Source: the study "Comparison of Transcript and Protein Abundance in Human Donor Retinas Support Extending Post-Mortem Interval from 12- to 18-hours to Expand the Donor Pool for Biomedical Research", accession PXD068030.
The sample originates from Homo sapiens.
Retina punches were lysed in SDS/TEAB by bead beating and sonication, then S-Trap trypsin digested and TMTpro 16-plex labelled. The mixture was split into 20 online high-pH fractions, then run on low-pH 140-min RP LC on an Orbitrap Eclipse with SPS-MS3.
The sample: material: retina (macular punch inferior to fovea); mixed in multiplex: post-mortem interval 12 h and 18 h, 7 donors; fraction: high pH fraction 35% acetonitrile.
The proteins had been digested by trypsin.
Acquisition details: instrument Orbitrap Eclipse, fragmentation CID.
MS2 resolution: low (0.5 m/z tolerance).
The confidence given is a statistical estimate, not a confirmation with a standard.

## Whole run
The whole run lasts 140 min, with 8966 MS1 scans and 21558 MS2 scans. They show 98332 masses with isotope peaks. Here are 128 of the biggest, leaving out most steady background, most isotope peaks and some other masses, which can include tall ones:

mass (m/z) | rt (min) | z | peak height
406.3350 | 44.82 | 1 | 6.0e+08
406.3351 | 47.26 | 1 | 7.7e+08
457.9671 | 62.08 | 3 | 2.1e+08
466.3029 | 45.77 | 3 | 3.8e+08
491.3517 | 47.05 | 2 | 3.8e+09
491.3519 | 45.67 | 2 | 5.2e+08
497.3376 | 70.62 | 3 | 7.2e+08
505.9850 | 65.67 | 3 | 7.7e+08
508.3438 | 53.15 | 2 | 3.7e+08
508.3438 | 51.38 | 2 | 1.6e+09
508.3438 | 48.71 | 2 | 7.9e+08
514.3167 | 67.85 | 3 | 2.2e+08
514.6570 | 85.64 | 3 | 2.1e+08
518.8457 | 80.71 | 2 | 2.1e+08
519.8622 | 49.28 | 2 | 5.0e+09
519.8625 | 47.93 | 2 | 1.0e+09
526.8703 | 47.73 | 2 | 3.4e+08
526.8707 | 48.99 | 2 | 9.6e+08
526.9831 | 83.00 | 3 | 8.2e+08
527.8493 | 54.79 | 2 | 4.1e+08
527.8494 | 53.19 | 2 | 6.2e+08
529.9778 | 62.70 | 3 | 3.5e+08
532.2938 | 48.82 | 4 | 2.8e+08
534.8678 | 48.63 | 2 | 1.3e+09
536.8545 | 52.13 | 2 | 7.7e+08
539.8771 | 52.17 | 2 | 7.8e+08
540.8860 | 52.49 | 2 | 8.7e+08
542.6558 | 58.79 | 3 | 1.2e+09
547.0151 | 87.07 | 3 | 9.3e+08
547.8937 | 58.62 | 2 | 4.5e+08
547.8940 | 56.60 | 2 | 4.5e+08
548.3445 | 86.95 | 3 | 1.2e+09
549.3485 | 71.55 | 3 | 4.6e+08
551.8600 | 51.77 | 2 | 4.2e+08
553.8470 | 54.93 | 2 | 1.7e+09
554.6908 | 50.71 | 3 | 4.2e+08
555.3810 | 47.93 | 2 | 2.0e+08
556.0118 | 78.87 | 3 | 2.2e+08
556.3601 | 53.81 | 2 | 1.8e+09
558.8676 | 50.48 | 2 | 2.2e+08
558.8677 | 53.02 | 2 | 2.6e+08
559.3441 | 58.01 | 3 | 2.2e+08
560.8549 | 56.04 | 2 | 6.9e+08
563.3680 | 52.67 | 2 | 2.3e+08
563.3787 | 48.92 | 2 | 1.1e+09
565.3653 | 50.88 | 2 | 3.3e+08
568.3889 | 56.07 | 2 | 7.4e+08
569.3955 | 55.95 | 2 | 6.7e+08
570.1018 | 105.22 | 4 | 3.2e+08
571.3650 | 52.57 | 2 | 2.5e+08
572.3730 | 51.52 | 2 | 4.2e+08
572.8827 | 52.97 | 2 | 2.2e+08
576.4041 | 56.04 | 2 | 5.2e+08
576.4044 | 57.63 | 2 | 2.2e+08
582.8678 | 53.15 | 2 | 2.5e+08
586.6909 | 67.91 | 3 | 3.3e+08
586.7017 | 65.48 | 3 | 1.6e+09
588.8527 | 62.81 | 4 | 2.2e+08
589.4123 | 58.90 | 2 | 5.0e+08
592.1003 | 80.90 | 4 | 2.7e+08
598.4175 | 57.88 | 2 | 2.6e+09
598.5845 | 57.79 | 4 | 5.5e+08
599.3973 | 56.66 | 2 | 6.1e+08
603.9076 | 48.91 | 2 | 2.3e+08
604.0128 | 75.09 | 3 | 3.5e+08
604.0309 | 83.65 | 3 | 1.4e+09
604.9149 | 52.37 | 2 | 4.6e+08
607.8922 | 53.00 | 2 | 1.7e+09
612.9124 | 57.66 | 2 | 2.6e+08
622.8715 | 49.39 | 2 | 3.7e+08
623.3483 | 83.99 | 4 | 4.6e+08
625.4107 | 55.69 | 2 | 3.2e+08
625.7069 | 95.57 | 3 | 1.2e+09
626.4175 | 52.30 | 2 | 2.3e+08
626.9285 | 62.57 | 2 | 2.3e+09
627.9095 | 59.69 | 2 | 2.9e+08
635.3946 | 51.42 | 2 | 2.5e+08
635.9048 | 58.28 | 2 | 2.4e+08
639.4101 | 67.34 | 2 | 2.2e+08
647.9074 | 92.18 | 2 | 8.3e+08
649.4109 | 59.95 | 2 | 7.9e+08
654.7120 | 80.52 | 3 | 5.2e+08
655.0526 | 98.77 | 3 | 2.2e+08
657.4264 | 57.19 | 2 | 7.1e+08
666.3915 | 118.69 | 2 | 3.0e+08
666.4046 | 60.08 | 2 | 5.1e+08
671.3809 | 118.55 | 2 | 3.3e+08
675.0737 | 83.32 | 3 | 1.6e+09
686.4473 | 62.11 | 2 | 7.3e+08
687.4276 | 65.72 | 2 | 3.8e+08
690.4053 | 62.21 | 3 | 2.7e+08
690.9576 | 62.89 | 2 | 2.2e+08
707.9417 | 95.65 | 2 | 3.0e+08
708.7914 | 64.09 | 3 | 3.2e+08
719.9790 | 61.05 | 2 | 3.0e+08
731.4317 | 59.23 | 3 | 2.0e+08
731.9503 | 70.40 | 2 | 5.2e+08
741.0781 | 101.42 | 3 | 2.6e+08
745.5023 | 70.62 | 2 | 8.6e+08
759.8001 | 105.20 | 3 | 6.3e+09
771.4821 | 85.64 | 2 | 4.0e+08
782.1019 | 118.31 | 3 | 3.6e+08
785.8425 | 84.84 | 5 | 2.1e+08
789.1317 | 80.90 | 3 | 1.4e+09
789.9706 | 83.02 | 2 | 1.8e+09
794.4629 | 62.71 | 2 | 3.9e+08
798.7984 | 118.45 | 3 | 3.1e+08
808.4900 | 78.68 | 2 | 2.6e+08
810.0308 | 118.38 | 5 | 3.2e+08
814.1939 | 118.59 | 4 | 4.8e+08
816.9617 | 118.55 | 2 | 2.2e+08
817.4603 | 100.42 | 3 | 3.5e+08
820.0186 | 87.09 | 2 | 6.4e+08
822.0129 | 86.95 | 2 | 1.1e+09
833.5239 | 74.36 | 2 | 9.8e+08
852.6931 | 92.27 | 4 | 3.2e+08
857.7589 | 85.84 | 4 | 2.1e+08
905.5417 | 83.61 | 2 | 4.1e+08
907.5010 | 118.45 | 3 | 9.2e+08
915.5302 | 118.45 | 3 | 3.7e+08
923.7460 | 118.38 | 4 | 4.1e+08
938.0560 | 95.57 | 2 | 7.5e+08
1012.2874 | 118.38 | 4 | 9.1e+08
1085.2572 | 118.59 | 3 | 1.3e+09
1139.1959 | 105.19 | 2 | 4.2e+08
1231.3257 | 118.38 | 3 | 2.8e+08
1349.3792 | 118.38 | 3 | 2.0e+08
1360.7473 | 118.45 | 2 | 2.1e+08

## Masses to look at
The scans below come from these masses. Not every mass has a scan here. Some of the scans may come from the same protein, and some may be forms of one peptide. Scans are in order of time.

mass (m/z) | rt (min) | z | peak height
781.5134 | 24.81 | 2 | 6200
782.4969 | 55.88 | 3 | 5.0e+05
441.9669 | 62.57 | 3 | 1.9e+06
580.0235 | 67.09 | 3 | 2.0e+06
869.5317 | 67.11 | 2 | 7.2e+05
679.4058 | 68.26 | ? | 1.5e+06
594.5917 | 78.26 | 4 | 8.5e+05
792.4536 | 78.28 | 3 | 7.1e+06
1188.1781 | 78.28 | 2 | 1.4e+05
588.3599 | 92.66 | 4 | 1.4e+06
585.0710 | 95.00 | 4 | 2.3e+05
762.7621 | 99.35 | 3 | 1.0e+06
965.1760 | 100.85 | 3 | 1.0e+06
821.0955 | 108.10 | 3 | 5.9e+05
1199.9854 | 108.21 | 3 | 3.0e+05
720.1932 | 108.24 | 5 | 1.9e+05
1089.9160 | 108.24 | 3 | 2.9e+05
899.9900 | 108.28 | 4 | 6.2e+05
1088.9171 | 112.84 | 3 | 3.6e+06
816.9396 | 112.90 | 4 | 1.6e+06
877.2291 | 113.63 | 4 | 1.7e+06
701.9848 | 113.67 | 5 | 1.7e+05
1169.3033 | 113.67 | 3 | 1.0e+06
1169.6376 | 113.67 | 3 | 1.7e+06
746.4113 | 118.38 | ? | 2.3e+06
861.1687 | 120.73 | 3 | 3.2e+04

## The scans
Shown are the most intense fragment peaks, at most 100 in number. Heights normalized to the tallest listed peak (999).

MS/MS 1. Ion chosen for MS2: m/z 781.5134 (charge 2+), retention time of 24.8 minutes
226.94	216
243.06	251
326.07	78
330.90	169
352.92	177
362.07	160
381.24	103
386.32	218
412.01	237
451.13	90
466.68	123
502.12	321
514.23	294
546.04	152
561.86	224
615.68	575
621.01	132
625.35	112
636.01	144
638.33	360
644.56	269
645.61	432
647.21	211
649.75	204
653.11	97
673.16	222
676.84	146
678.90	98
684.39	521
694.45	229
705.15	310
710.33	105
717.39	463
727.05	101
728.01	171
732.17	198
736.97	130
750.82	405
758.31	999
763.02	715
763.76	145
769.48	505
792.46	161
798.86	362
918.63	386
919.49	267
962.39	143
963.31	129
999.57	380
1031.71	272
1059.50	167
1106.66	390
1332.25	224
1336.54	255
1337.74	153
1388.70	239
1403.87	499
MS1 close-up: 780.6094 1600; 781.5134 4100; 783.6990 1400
Sequence: none found

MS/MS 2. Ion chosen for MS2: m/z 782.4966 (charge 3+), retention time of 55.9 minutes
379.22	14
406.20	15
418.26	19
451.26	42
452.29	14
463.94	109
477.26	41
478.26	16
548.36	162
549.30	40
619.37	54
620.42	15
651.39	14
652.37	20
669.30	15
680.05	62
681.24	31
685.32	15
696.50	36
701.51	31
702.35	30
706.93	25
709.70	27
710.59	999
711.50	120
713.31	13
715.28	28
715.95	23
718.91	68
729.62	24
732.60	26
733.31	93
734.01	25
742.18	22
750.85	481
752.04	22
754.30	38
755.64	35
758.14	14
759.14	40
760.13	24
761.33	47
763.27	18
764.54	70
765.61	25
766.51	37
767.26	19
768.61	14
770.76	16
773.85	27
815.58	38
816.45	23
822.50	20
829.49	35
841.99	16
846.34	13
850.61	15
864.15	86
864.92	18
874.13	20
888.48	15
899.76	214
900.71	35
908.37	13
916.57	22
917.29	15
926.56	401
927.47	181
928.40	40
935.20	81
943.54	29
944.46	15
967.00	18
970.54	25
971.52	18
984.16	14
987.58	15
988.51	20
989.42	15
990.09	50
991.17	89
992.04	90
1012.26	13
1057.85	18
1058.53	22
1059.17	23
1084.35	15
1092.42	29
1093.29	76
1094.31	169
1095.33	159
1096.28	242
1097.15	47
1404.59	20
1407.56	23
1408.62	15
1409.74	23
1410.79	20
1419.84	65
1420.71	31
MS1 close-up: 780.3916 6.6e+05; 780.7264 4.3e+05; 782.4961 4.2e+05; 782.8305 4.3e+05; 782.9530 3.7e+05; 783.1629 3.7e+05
Sequence: [+304.2071]-TAPGALTAK[+304.2071]PPLAPK[+304.2071]
Reliability: 0.99
Protein: TBC1 domain family member 10B (TBC1D10B, Q4KMP7)
Ion assignments:
m/z 451.26: y1
m/z 452.29: y1 isotope
m/z 463.94: y6++
m/z 477.26: b2
m/z 478.26: b2 isotope
m/z 548.36: y2
m/z 549.30: y2 isotope
m/z 619.37: y3
m/z 620.42: y3 isotope
m/z 680.05: y7++
m/z 710.59: b9++
m/z 732.60: y4
m/z 759.14: b10++
m/z 815.58: b6
m/z 816.45: b6 isotope
m/z 829.49: y5
m/z 864.15: b12++
m/z 899.76: b13++
m/z 916.57: b7
m/z 926.56: y6
m/z 927.47: y6 isotope
m/z 935.20: y13++
m/z 970.54: y14++
m/z 1419.84: b9
m/z 1420.71: b9 isotope

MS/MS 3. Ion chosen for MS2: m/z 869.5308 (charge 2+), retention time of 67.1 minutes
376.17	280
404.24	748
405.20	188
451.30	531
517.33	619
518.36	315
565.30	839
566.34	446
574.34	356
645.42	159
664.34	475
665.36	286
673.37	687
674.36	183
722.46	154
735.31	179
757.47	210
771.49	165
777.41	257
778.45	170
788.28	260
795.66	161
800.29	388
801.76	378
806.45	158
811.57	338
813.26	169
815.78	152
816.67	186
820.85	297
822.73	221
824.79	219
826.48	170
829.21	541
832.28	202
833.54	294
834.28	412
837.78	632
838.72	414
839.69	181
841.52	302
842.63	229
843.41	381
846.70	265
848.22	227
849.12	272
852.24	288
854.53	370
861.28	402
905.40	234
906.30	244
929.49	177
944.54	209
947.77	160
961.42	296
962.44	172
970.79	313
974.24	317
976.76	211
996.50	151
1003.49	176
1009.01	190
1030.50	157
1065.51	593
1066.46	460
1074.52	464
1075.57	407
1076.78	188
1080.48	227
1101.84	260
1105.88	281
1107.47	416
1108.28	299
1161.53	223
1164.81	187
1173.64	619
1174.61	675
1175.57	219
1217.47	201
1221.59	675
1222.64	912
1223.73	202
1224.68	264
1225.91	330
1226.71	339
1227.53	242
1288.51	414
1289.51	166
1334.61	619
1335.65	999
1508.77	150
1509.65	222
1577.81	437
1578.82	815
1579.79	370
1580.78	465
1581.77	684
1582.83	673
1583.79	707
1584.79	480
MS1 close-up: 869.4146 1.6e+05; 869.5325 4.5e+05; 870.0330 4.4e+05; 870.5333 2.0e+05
Sequence: [+304.2071]-VIGVC[+57.0215]QLVNK[+304.2071]
Reliability: 0.99
Protein: cGMP-specific 3',5'-cyclic phosphodiesterase (PDE5A, O76074)
Ion assignments:
m/z 376.17: a1
m/z 404.24: b1
m/z 405.20: b1 isotope
m/z 451.30: y1
m/z 517.33: b2
m/z 565.30: y2
m/z 574.34: b3
m/z 645.42: a4
m/z 664.34: y3
m/z 673.37: b4
m/z 674.36: b4 isotope
m/z 777.41: y4
m/z 833.54: b5
m/z 905.40: y5
m/z 944.54: b6-NH3
m/z 961.42: b6
m/z 962.44: b6 isotope
m/z 1065.51: y6
m/z 1066.46: y6 isotope
m/z 1074.52: b7
m/z 1173.64: b8
m/z 1221.59: y8
m/z 1334.61: y9

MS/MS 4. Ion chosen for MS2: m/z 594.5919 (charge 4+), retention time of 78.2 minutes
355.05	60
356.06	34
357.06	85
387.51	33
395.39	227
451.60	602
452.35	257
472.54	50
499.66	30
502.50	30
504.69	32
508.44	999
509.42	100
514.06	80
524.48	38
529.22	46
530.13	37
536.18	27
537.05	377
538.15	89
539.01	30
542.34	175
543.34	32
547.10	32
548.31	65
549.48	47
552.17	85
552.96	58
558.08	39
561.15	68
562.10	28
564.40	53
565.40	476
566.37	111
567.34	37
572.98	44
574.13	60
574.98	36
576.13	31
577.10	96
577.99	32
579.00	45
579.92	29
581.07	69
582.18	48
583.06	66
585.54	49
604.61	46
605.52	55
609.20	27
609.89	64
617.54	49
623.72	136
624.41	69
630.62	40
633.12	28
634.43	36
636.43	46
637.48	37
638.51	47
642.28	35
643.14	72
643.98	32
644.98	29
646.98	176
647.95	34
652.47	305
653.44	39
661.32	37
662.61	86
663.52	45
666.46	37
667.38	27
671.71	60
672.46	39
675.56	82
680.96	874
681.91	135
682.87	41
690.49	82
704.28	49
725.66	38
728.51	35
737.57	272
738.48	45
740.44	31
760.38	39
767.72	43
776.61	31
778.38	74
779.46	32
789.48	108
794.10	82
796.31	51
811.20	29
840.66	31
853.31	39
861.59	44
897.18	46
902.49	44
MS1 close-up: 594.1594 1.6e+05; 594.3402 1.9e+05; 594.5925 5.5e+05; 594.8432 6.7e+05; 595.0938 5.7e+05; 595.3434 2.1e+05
Sequence: [+304.2071]-SLANVILGGYGTTSTAGGK[+304.2071]
Reliability: 0.99
Protein: NAD(P) transhydrogenase, mitochondrial (NNT, Q13423)
Ion assignments:
m/z 395.39: b5++
m/z 508.44: y2
m/z 509.42: y2 isotope
m/z 537.05: b8++
m/z 542.34: y9++
m/z 565.40: y3
m/z 566.37: y3 isotope
m/z 636.43: y4
m/z 646.98: b10++
m/z 652.47: y11++
m/z 675.56: b11++
m/z 680.96: y12++
m/z 690.49: b4
m/z 737.57: y5
m/z 738.48: y5 isotope
m/z 789.48: b5
m/z 794.10: y14++

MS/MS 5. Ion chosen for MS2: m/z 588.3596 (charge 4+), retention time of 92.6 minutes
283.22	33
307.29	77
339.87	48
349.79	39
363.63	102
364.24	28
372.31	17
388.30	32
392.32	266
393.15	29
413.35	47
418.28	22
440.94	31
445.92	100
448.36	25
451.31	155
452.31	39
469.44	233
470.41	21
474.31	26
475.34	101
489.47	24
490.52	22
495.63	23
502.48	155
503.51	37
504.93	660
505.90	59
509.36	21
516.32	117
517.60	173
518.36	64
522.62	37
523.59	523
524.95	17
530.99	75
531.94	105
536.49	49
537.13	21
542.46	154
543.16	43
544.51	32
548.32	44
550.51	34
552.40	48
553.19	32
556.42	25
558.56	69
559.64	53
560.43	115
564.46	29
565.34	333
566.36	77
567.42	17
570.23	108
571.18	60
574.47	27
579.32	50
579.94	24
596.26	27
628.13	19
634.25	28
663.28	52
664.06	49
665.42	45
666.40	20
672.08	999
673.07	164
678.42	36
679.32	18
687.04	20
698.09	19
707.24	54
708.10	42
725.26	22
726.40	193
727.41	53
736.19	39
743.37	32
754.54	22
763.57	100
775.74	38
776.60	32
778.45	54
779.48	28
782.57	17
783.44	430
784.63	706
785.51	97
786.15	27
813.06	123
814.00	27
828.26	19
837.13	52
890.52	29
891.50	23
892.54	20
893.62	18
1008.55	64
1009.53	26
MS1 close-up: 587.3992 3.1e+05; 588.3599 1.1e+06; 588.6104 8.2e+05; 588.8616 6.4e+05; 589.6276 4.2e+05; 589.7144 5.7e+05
Sequence: [+304.2071]-GPGPLGPGAPPPLLFLNK[+304.2071]
Reliability: 0.99
Protein: Reticulon-1 (RTN1, Q16799)
Ion assignments:
m/z 392.32: b6++
m/z 451.31: y1
m/z 452.31: y1 isotope
m/z 469.44: b8++
m/z 504.93: b9++
m/z 516.32: b3
m/z 565.34: y2
m/z 566.36: y2 isotope
m/z 672.08: y9++
m/z 678.42: y3
m/z 679.32: y3 isotope
m/z 726.40: b5
m/z 727.41: b5 isotope
m/z 763.57: b14++
m/z 783.44: b6
m/z 784.63: y12++
m/z 813.06: y13++
m/z 1008.55: b9
m/z 1009.53: b9 isotope

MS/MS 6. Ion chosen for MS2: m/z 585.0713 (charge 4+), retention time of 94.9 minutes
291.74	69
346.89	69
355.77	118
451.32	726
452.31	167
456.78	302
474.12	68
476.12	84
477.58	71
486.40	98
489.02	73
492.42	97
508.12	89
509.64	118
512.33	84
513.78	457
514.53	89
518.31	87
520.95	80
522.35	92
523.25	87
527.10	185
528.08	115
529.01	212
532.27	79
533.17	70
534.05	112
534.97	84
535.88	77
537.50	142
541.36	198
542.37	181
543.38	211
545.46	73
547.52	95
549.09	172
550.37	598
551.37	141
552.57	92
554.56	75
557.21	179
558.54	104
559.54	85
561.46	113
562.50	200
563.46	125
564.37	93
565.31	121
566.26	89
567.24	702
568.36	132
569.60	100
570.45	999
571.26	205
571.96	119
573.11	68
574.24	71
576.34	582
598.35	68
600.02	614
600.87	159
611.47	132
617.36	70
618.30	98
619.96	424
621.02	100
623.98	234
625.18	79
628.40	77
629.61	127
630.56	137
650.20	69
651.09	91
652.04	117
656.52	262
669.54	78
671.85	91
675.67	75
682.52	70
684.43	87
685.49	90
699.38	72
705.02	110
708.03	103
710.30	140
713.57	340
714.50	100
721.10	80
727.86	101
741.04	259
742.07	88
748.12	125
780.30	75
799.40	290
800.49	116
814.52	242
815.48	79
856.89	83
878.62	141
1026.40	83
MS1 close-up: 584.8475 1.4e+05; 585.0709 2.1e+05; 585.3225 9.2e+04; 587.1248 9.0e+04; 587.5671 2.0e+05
Sequence: [+304.2071]-MFTDLNLVQNFQMK[+304.2071]
Reliability: 0.99
Protein: cGMP-specific 3',5'-cyclic phosphodiesterase (PDE5A, O76074)
Ion assignments:
m/z 291.74: y2++
m/z 451.32: y1
m/z 452.31: y1 isotope
m/z 513.78: b6++
m/z 550.37: y6++
m/z 565.31: b2-H2O or y2-NH3
m/z 570.45: b7++
m/z 600.02: y7++
m/z 619.96: b8++
m/z 656.52: y8++ or a3
m/z 684.43: b3
m/z 710.30: y3
m/z 713.57: y9++
m/z 741.04: b10++
m/z 799.40: b4
m/z 800.49: b4 isotope
m/z 814.52: b11++
m/z 1026.40: b6

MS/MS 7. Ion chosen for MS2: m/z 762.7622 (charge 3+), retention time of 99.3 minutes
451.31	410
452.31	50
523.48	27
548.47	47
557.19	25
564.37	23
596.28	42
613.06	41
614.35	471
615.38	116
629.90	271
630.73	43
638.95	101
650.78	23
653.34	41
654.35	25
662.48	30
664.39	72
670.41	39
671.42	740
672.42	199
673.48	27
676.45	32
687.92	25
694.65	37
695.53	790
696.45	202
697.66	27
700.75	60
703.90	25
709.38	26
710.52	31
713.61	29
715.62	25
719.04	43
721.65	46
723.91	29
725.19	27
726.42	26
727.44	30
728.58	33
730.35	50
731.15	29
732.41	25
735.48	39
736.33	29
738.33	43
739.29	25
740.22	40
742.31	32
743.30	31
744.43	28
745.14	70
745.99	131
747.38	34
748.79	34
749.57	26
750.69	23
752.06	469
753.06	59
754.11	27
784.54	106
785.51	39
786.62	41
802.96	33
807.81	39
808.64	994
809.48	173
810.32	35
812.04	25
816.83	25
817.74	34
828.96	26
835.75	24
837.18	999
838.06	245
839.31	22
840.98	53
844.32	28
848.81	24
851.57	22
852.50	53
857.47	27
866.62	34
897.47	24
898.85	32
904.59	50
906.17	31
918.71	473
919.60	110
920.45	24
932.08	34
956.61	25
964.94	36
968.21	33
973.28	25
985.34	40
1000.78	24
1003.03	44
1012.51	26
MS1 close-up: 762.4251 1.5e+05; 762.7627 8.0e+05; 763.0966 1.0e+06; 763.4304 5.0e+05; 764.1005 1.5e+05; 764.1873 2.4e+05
Sequence: [+304.2071]-YNEVMATYLLLGYK[+304.2071]
Reliability: 0.99
Protein: Serine/threonine-protein kinase MARK2 (MARK2, Q7KZI7)
Ion assignments:
m/z 451.31: y1
m/z 452.31: y1 isotope
m/z 614.35: y2
m/z 615.38: y2 isotope
m/z 629.90: b8-H2O++
m/z 638.95: b8++
m/z 671.42: y3
m/z 672.42: y3 isotope
m/z 695.53: b9++
m/z 752.06: b10++
m/z 784.54: y4
m/z 785.51: y4 isotope
m/z 808.64: b11++
m/z 837.18: b12++
m/z 918.71: b13++
m/z 1012.51: b6

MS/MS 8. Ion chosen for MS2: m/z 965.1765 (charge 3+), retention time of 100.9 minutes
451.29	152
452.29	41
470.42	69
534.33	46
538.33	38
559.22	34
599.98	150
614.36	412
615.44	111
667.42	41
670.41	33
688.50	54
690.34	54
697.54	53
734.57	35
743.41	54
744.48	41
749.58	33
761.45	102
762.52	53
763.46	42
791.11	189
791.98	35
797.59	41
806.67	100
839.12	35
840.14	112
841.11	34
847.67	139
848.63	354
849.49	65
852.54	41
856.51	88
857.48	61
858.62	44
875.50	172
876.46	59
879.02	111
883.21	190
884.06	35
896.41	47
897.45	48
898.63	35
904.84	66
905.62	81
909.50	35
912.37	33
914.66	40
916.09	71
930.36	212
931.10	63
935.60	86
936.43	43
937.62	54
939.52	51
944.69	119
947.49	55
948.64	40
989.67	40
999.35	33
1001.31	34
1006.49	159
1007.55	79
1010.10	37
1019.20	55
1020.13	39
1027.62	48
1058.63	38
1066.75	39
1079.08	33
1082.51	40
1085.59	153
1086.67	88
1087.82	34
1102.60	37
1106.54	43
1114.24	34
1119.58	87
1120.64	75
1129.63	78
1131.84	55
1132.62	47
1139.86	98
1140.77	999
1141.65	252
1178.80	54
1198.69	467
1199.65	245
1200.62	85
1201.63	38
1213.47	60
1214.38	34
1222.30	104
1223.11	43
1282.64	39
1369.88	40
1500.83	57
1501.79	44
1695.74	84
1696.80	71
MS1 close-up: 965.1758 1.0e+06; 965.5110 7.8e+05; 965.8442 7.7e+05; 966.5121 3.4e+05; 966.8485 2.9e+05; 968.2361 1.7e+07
Sequence: [+304.2071]-YFQLTQLPDNSYIMNFYK[+304.2071]
Reliability: 0.99
Protein: Dedicator of cytokinesis protein 10 (DOCK10, Q96BY6)
Ion assignments:
m/z 451.29: y1
m/z 452.29: y1 isotope
m/z 599.98: b7++
m/z 614.36: y2
m/z 761.45: y3
m/z 762.52: y3 isotope
m/z 791.11: y10-H2O++
m/z 806.67: b11++
m/z 848.63: y11++
m/z 856.51: b4
m/z 875.50: y4
m/z 876.46: y4 isotope
m/z 879.02: b12-H2O++
m/z 935.60: b13-H2O++
m/z 939.52: b5-H2O
m/z 944.69: b13++
m/z 1006.49: y5
m/z 1007.55: y5 isotope
m/z 1010.10: b14++
m/z 1085.59: b6
m/z 1086.67: b6 isotope
m/z 1102.60: y6-NH3
m/z 1119.58: y6
m/z 1120.64: y6 isotope
m/z 1140.77: b16++
m/z 1198.69: b7
m/z 1199.65: b7 isotope
m/z 1222.30: b17++
m/z 1282.64: y7
m/z 1695.74: y11
m/z 1696.80: y11 isotope

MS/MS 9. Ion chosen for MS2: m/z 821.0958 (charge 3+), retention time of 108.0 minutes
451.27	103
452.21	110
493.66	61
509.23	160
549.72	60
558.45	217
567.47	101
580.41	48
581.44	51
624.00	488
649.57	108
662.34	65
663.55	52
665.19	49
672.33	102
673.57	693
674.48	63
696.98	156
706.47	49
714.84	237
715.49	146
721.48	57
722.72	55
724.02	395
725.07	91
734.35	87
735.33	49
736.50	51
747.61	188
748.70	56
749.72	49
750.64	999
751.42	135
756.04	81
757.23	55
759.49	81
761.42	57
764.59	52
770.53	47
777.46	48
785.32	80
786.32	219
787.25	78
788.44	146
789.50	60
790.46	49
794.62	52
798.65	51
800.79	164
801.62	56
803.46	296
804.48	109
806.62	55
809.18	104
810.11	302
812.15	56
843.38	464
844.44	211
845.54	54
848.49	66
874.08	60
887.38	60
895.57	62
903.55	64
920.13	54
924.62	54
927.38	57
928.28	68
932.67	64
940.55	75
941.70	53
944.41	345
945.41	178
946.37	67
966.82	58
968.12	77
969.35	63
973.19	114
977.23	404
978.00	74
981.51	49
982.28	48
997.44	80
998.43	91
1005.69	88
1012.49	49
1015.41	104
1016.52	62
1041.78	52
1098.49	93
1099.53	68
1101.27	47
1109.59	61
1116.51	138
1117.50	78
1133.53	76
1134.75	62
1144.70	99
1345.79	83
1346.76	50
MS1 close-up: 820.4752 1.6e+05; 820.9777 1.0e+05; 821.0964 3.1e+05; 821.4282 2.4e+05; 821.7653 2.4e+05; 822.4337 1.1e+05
Sequence: [+304.2071]-LWEGLTELVTATGNYGNYR
Reliability: 0.99
Protein: RAS guanyl-releasing protein 2 (RASGRP2, Q7LDG7)
Ion assignments:
m/z 452.21: y3
m/z 509.23: y4
m/z 567.47: b7++
m/z 624.00: b8++
m/z 672.33: y5
m/z 673.57: b9++
m/z 724.02: b10++
m/z 750.64: b11-H2O++
m/z 759.49: b11++
m/z 786.32: y6
m/z 787.25: y6 isotope
m/z 810.11: b12++
m/z 843.38: y7
m/z 844.44: y7 isotope
m/z 903.55: b5
m/z 927.38: y8-NH3
m/z 944.41: y8
m/z 945.41: y8 isotope
m/z 977.23: b15++
m/z 997.44: y9-H2O
m/z 998.43: y9-NH3
m/z 1005.69: b16++
m/z 1015.41: y9
m/z 1016.52: y9 isotope
m/z 1098.49: y10-H2O
m/z 1099.53: y10-H2O isotope
m/z 1116.51: y10
m/z 1117.50: y10 isotope
m/z 1133.53: b7
m/z 1345.79: b9
m/z 1346.76: b9 isotope

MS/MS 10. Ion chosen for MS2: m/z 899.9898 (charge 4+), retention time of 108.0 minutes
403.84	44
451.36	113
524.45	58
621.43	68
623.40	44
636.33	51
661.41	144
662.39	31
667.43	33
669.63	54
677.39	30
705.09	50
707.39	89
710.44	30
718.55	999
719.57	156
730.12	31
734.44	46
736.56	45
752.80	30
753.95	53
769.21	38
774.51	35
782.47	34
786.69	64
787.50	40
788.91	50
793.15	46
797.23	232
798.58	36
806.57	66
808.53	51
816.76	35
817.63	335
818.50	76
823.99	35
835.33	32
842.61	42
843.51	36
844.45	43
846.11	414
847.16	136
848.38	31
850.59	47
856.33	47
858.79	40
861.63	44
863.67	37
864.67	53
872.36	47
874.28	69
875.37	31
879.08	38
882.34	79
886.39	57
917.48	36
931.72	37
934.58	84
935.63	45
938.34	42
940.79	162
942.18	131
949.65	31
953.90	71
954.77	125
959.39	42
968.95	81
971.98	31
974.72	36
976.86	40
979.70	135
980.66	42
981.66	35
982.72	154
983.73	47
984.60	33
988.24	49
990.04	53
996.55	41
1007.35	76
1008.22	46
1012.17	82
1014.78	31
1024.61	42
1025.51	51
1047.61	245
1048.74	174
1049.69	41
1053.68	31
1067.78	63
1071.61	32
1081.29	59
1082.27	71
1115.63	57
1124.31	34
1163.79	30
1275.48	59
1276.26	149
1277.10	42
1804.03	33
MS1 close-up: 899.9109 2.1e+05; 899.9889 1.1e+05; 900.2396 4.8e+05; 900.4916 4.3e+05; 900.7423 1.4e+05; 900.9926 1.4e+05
Sequence: [+304.2071]-FLAAVQLPDGFNLLC[+57.0215]PTPPPPPDTGPEK[+304.2071]
Reliability: 0.99
Protein: Rho guanine nucleotide exchange factor 17 (ARHGEF17, Q96PE2)
Ion assignments:
m/z 451.36: y1
m/z 636.33: b3
m/z 677.39: y3
m/z 707.39: b4
m/z 718.55: y11++
m/z 734.44: y4
m/z 806.57: b5
m/z 817.63: y13++
m/z 846.11: b13++
m/z 934.58: b6
m/z 935.63: b6 isotope
m/z 982.72: b15++
m/z 1047.61: y7
m/z 1048.74: y7 isotope
m/z 1804.03: b14

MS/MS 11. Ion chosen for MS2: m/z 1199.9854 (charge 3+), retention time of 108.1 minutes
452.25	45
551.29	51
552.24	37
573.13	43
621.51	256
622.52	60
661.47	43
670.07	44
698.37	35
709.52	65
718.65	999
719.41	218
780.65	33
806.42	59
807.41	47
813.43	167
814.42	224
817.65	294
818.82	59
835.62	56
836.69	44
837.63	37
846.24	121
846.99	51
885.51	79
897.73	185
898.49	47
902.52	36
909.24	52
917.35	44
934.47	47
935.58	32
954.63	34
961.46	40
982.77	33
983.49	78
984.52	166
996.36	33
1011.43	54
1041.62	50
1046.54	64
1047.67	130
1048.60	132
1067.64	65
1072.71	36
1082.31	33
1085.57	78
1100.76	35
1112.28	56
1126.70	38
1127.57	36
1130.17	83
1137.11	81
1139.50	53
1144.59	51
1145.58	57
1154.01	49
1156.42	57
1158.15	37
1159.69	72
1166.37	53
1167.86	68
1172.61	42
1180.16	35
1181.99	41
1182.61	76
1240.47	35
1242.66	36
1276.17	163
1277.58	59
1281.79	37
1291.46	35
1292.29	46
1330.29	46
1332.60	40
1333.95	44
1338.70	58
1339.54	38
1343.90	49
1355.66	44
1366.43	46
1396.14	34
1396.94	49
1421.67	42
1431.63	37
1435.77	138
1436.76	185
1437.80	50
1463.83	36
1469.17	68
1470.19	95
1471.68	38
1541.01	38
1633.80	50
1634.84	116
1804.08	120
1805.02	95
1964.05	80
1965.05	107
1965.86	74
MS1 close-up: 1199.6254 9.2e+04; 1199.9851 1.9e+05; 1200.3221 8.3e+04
Sequence: [+304.2071]-FLAAVQLPDGFNLLC[+57.0215]PTPPPPPDTGPEK[+304.2071] via the M+1 peak
Reliability: 0.90
Protein: Rho guanine nucleotide exchange factor 17 (ARHGEF17, Q96PE2)
Ion assignments:
m/z 452.25: b1
m/z 621.51: y9++
m/z 718.65: y11++
m/z 806.42: b5
m/z 817.65: y13++
m/z 835.62: y5
m/z 846.24: b13++
m/z 897.73: y14++
m/z 902.52: b14++
m/z 1047.67: b7 or y7
m/z 1067.64: y17++
m/z 1130.17: b18++
m/z 1144.59: y8
m/z 1338.70: y10
m/z 1339.54: y10 isotope
m/z 1435.77: y11
m/z 1436.76: y24-H2O++
m/z 1463.83: b11
m/z 1633.80: y13
m/z 1804.08: b14
m/z 1805.02: b14 isotope
m/z 1964.05: b15
m/z 1965.05: b15 isotope

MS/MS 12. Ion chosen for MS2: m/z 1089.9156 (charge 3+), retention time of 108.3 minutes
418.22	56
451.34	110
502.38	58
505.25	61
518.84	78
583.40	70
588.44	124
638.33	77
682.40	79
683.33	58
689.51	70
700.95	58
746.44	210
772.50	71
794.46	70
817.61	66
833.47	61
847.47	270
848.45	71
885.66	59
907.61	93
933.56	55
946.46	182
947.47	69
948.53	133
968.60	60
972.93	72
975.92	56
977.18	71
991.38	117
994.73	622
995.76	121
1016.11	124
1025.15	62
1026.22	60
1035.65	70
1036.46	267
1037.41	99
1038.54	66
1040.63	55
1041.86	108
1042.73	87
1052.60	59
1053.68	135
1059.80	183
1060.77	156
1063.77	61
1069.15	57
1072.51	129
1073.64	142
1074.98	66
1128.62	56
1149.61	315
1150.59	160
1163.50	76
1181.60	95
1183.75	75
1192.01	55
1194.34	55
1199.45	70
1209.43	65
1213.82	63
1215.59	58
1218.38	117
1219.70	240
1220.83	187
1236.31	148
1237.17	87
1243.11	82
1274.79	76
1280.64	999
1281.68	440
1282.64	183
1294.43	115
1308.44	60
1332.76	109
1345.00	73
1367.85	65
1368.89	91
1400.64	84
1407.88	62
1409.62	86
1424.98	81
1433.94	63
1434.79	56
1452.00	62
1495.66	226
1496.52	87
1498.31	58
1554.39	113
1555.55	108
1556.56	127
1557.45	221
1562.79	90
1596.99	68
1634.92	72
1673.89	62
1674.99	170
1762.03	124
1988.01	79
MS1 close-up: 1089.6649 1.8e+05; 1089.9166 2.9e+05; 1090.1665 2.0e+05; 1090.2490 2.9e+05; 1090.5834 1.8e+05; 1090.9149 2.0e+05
Sequence: [+304.2071]-DITC[+57.0215]LELMPGSLAETIC[+57.0215]LVTGTHK[+304.2071]
Reliability: 0.99
Protein: Protein FAM234B (FAM234B, A2RU67)
Ion assignments:
m/z 451.34: y1
m/z 505.25: a2
m/z 588.44: y2
m/z 689.51: y3
m/z 746.44: y4
m/z 794.46: b4
m/z 817.61: y12++
m/z 847.47: y5
m/z 848.45: y5 isotope
m/z 907.61: b5
m/z 946.46: y6
m/z 947.47: y6 isotope
m/z 968.60: b15++
m/z 994.73: y16++
m/z 1016.11: b16-H2O++
m/z 1025.15: b16++
m/z 1036.46: b6
m/z 1037.41: b6 isotope
m/z 1059.80: y7 or y17++
m/z 1149.61: b7
m/z 1150.59: b7 isotope
m/z 1181.60: y19++
m/z 1219.70: y8
m/z 1220.83: y8 isotope
m/z 1280.64: b8
m/z 1281.68: b8 isotope
m/z 1332.76: y9
m/z 1409.62: b23++
m/z 1424.98: y23++
m/z 1433.94: y10
m/z 1562.79: y11
m/z 1634.92: b12
m/z 1988.01: y16

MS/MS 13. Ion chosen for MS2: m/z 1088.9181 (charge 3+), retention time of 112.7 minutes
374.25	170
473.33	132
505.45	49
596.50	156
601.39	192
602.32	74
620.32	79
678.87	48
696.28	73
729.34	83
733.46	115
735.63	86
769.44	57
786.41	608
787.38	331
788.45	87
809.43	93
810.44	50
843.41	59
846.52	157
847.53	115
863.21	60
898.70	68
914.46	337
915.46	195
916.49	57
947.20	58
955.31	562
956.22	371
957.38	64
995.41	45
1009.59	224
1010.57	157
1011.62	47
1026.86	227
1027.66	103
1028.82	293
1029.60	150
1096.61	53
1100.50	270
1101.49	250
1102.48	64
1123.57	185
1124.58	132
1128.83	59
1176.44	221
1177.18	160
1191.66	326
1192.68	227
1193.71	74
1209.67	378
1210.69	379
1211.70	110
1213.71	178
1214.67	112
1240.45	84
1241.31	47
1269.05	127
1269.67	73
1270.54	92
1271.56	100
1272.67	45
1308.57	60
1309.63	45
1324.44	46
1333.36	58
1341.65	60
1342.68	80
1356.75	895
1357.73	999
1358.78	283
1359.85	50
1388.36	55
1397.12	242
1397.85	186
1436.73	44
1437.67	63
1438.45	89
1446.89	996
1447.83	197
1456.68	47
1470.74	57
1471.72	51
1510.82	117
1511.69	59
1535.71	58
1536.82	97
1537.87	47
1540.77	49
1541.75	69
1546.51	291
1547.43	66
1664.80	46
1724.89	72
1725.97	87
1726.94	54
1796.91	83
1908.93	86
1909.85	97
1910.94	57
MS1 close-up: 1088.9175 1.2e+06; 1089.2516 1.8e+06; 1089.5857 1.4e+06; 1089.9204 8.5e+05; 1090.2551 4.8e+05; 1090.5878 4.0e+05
Sequence: [+304.2071]-TVDLLYSIFPGDVAQQLWQGQQVQAR
Reliability: 0.99
Protein: Guanylate cyclase soluble subunit alpha-2 (GUCY1A2, P33402)
Ion assignments:
m/z 374.25: y3
m/z 473.33: y4
m/z 601.39: y5
m/z 620.32: b3
m/z 729.34: y6
m/z 733.46: b4
m/z 735.63: y12++
m/z 769.44: y7-NH3
m/z 786.41: y7
m/z 787.38: y7 isotope
m/z 846.52: b5
m/z 863.21: b13++
m/z 898.70: b14++
m/z 914.46: y8
m/z 915.46: y8 isotope
m/z 955.31: y17++
m/z 1009.59: b6
m/z 1010.57: b6 isotope
m/z 1026.86: b16++
m/z 1028.82: y18++
m/z 1096.61: b7
m/z 1100.50: y9
m/z 1128.83: y20++
m/z 1176.44: b18++
m/z 1191.66: b8-H2O
m/z 1192.68: b8-H2O isotope
m/z 1209.67: b8
m/z 1213.71: y10
m/z 1214.67: y10 isotope
m/z 1240.45: b19++
m/z 1269.05: b20++
m/z 1341.65: y11
m/z 1356.75: b9
m/z 1397.12: b22++
m/z 1510.82: b11
m/z 1511.69: b11 isotope
m/z 1536.82: b25-H2O++
m/z 1540.77: y13
m/z 1724.89: b13
m/z 1725.97: b13 isotope
m/z 1908.93: y17
m/z 1909.85: y17 isotope

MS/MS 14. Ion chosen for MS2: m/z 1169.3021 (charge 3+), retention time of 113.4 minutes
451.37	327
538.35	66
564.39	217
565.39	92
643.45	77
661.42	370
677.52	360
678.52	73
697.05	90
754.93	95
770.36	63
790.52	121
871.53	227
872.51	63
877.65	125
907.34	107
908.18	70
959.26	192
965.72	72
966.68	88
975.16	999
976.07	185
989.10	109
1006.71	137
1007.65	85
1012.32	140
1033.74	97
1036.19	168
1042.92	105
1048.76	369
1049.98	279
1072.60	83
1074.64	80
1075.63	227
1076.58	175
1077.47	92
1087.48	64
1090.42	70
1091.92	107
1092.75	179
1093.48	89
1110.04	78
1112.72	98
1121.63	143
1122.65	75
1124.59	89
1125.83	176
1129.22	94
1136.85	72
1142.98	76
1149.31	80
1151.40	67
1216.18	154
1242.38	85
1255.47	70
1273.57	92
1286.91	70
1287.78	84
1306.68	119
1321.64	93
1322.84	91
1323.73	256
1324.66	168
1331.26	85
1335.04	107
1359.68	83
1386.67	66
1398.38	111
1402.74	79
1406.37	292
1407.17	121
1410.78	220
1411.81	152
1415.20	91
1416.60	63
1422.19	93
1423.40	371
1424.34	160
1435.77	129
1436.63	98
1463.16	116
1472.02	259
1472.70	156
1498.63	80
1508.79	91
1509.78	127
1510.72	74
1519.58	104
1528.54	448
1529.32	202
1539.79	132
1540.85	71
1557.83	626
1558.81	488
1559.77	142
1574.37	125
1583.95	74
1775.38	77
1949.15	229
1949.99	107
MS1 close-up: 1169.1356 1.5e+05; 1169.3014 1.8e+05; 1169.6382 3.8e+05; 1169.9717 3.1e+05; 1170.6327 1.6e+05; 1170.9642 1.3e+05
Sequence: [+304.2071]-GVSLPLGFTFSFPC[+57.0215]QQNSLDESILLK[+304.2071]
Reliability: 0.99
Protein: Hexokinase-2 (HK2, P52789)
Ion assignments:
m/z 451.37: y1
m/z 538.35: b8++
m/z 564.39: y2
m/z 565.39: y2 isotope
m/z 643.45: b4-H2O
m/z 661.42: b4
m/z 677.52: y3
m/z 678.52: y3 isotope
m/z 790.52: y4
m/z 871.53: b6
m/z 872.51: b6 isotope
m/z 877.65: y5
m/z 975.16: y14++
m/z 1006.71: y6
m/z 1007.65: y6 isotope
m/z 1036.19: b16++
m/z 1048.76: y15++
m/z 1075.63: b8
m/z 1076.58: b8 isotope
m/z 1091.92: y16++
m/z 1121.63: y7
m/z 1122.65: y7 isotope
m/z 1136.85: b18++
m/z 1216.18: y18++
m/z 1321.64: y9
m/z 1322.84: y9 isotope
m/z 1323.73: b10
m/z 1324.66: b10 isotope
m/z 1406.37: b23-H2O++
m/z 1410.78: b11
m/z 1411.81: b11 isotope
m/z 1415.20: b23++
m/z 1423.40: y22++
m/z 1435.77: y10
m/z 1436.63: y10 isotope
m/z 1472.02: b24++
m/z 1528.54: b25++
m/z 1539.79: b12-H2O
m/z 1540.85: b12-H2O isotope
m/z 1557.83: b12
m/z 1558.81: b12 isotope
m/z 1949.15: y14
m/z 1949.99: y14 isotope

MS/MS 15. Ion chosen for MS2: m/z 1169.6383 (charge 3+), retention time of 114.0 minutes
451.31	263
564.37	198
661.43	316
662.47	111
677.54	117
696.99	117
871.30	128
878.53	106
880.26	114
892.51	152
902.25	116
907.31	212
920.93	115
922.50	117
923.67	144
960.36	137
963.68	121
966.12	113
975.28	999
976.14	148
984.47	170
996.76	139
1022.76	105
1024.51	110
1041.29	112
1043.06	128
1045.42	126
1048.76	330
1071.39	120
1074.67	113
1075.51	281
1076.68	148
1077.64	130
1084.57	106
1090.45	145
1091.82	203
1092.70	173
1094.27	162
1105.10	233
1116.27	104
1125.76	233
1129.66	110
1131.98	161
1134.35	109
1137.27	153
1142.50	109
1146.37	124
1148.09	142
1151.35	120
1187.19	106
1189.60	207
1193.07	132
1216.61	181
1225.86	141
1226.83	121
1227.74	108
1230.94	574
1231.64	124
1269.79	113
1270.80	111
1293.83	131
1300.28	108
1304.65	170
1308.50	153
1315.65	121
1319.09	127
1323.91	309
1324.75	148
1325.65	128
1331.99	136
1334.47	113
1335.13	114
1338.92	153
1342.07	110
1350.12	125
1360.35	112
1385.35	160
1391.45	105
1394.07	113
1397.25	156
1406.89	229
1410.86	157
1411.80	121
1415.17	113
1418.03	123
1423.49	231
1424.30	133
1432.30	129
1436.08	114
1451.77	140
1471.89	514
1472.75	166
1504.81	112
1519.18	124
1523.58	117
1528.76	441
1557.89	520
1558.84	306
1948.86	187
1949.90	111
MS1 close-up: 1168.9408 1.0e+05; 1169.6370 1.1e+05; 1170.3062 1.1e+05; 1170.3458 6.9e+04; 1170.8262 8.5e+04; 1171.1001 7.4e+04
Sequence: [+304.2071]-GVSLPLGFTFSFPC[+57.0215]QQNSLDESILLK[+304.2071] via the M+1 peak
Reliability: 0.90
Protein: Hexokinase-2 (HK2, P52789)
Ion assignments:
m/z 451.31: y1
m/z 564.37: y2
m/z 661.43: b4
m/z 662.47: b4 isotope
m/z 677.54: y3
m/z 975.28: y14++
m/z 1048.76: y15++
m/z 1193.07: b19++
m/z 1315.65: b21++
m/z 1323.91: b10
m/z 1324.75: b10 isotope
m/z 1410.86: b11
m/z 1411.80: b11 isotope
m/z 1415.17: b23++
m/z 1423.49: y22++
m/z 1471.89: b24++
m/z 1523.58: y24++
m/z 1528.76: b25++
m/z 1557.89: b12
m/z 1558.84: b12 isotope

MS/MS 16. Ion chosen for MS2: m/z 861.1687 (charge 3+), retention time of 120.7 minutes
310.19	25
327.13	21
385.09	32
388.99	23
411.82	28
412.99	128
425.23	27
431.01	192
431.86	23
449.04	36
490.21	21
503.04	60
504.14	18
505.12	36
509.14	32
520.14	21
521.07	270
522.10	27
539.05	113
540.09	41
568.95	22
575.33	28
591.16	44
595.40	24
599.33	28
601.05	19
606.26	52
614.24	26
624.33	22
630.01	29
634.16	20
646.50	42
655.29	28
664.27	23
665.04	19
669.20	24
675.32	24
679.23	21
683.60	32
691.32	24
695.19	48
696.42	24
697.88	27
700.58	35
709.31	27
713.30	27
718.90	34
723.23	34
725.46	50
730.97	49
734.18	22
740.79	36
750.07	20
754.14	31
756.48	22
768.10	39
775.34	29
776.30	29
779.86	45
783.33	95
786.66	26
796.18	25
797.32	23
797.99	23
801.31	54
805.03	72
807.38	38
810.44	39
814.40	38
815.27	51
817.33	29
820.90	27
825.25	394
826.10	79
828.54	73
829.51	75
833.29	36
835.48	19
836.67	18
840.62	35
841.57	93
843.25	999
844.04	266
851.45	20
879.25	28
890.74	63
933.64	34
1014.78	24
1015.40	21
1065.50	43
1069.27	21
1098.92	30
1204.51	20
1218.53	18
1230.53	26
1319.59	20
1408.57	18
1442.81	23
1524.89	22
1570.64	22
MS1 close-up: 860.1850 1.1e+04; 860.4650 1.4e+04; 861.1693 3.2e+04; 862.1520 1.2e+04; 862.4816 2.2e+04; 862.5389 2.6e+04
Sequence: unknown

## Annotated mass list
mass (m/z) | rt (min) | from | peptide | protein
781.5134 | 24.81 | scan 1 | unknown | -
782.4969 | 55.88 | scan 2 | [+304.2071]-TAPGALTAK[+304.2071]PPLAPK[+304.2071] | TBC1D10B
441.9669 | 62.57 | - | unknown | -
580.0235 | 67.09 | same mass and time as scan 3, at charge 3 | [+304.2071]-VIGVC[+57.0215]QLVNK[+304.2071] | PDE5A
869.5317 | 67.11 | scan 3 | [+304.2071]-VIGVC[+57.0215]QLVNK[+304.2071] | PDE5A
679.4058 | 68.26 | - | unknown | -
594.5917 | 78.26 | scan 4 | [+304.2071]-SLANVILGGYGTTSTAGGK[+304.2071] | NNT
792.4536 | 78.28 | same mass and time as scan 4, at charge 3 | [+304.2071]-SLANVILGGYGTTSTAGGK[+304.2071] | NNT
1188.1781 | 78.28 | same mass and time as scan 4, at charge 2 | [+304.2071]-SLANVILGGYGTTSTAGGK[+304.2071] | NNT
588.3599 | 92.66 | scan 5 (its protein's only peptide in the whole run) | [+304.2071]-GPGPLGPGAPPPLLFLNK[+304.2071] | RTN1 (rests on one peptide)
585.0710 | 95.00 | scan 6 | [+304.2071]-MFTDLNLVQNFQMK[+304.2071] | PDE5A
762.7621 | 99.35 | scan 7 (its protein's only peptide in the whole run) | [+304.2071]-YNEVMATYLLLGYK[+304.2071] | MARK2 (rests on one peptide)
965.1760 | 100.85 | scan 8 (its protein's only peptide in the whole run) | [+304.2071]-YFQLTQLPDNSYIMNFYK[+304.2071] | DOCK10 (rests on one peptide)
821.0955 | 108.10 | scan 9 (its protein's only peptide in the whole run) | [+304.2071]-LWEGLTELVTATGNYGNYR | RASGRP2 (rests on one peptide)
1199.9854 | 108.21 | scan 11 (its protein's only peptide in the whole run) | [+304.2071]-FLAAVQLPDGFNLLC[+57.0215]PTPPPPPDTGPEK[+304.2071] via the M+1 peak | ARHGEF17 (rests on one peptide)
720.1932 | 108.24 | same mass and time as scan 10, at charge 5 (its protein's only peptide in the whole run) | [+304.2071]-FLAAVQLPDGFNLLC[+57.0215]PTPPPPPDTGPEK[+304.2071] | ARHGEF17 (rests on one peptide)
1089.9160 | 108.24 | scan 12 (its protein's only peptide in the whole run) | [+304.2071]-DITC[+57.0215]LELMPGSLAETIC[+57.0215]LVTGTHK[+304.2071] | FAM234B (rests on one peptide)
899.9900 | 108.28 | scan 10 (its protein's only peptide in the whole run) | [+304.2071]-FLAAVQLPDGFNLLC[+57.0215]PTPPPPPDTGPEK[+304.2071] | ARHGEF17 (rests on one peptide)
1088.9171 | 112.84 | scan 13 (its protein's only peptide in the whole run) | [+304.2071]-TVDLLYSIFPGDVAQQLWQGQQVQAR | GUCY1A2 (rests on one peptide)
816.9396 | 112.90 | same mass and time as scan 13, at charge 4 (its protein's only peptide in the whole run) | [+304.2071]-TVDLLYSIFPGDVAQQLWQGQQVQAR | GUCY1A2 (rests on one peptide)
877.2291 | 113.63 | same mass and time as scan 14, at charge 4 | [+304.2071]-GVSLPLGFTFSFPC[+57.0215]QQNSLDESILLK[+304.2071] | HK2
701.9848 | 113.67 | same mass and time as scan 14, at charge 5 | [+304.2071]-GVSLPLGFTFSFPC[+57.0215]QQNSLDESILLK[+304.2071] | HK2
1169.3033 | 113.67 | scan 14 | [+304.2071]-GVSLPLGFTFSFPC[+57.0215]QQNSLDESILLK[+304.2071] | HK2
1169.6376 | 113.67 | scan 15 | [+304.2071]-GVSLPLGFTFSFPC[+57.0215]QQNSLDESILLK[+304.2071] via the M+1 peak | HK2
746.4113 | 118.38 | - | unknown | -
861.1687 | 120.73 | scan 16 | unknown | -

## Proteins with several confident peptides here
- Scans 3 and 6: 2 peptides of cGMP-specific 3',5'-cyclic phosphodiesterase (PDE5A, O76074). These scans cover residues 464-473 and 578-591 of its 875 residues.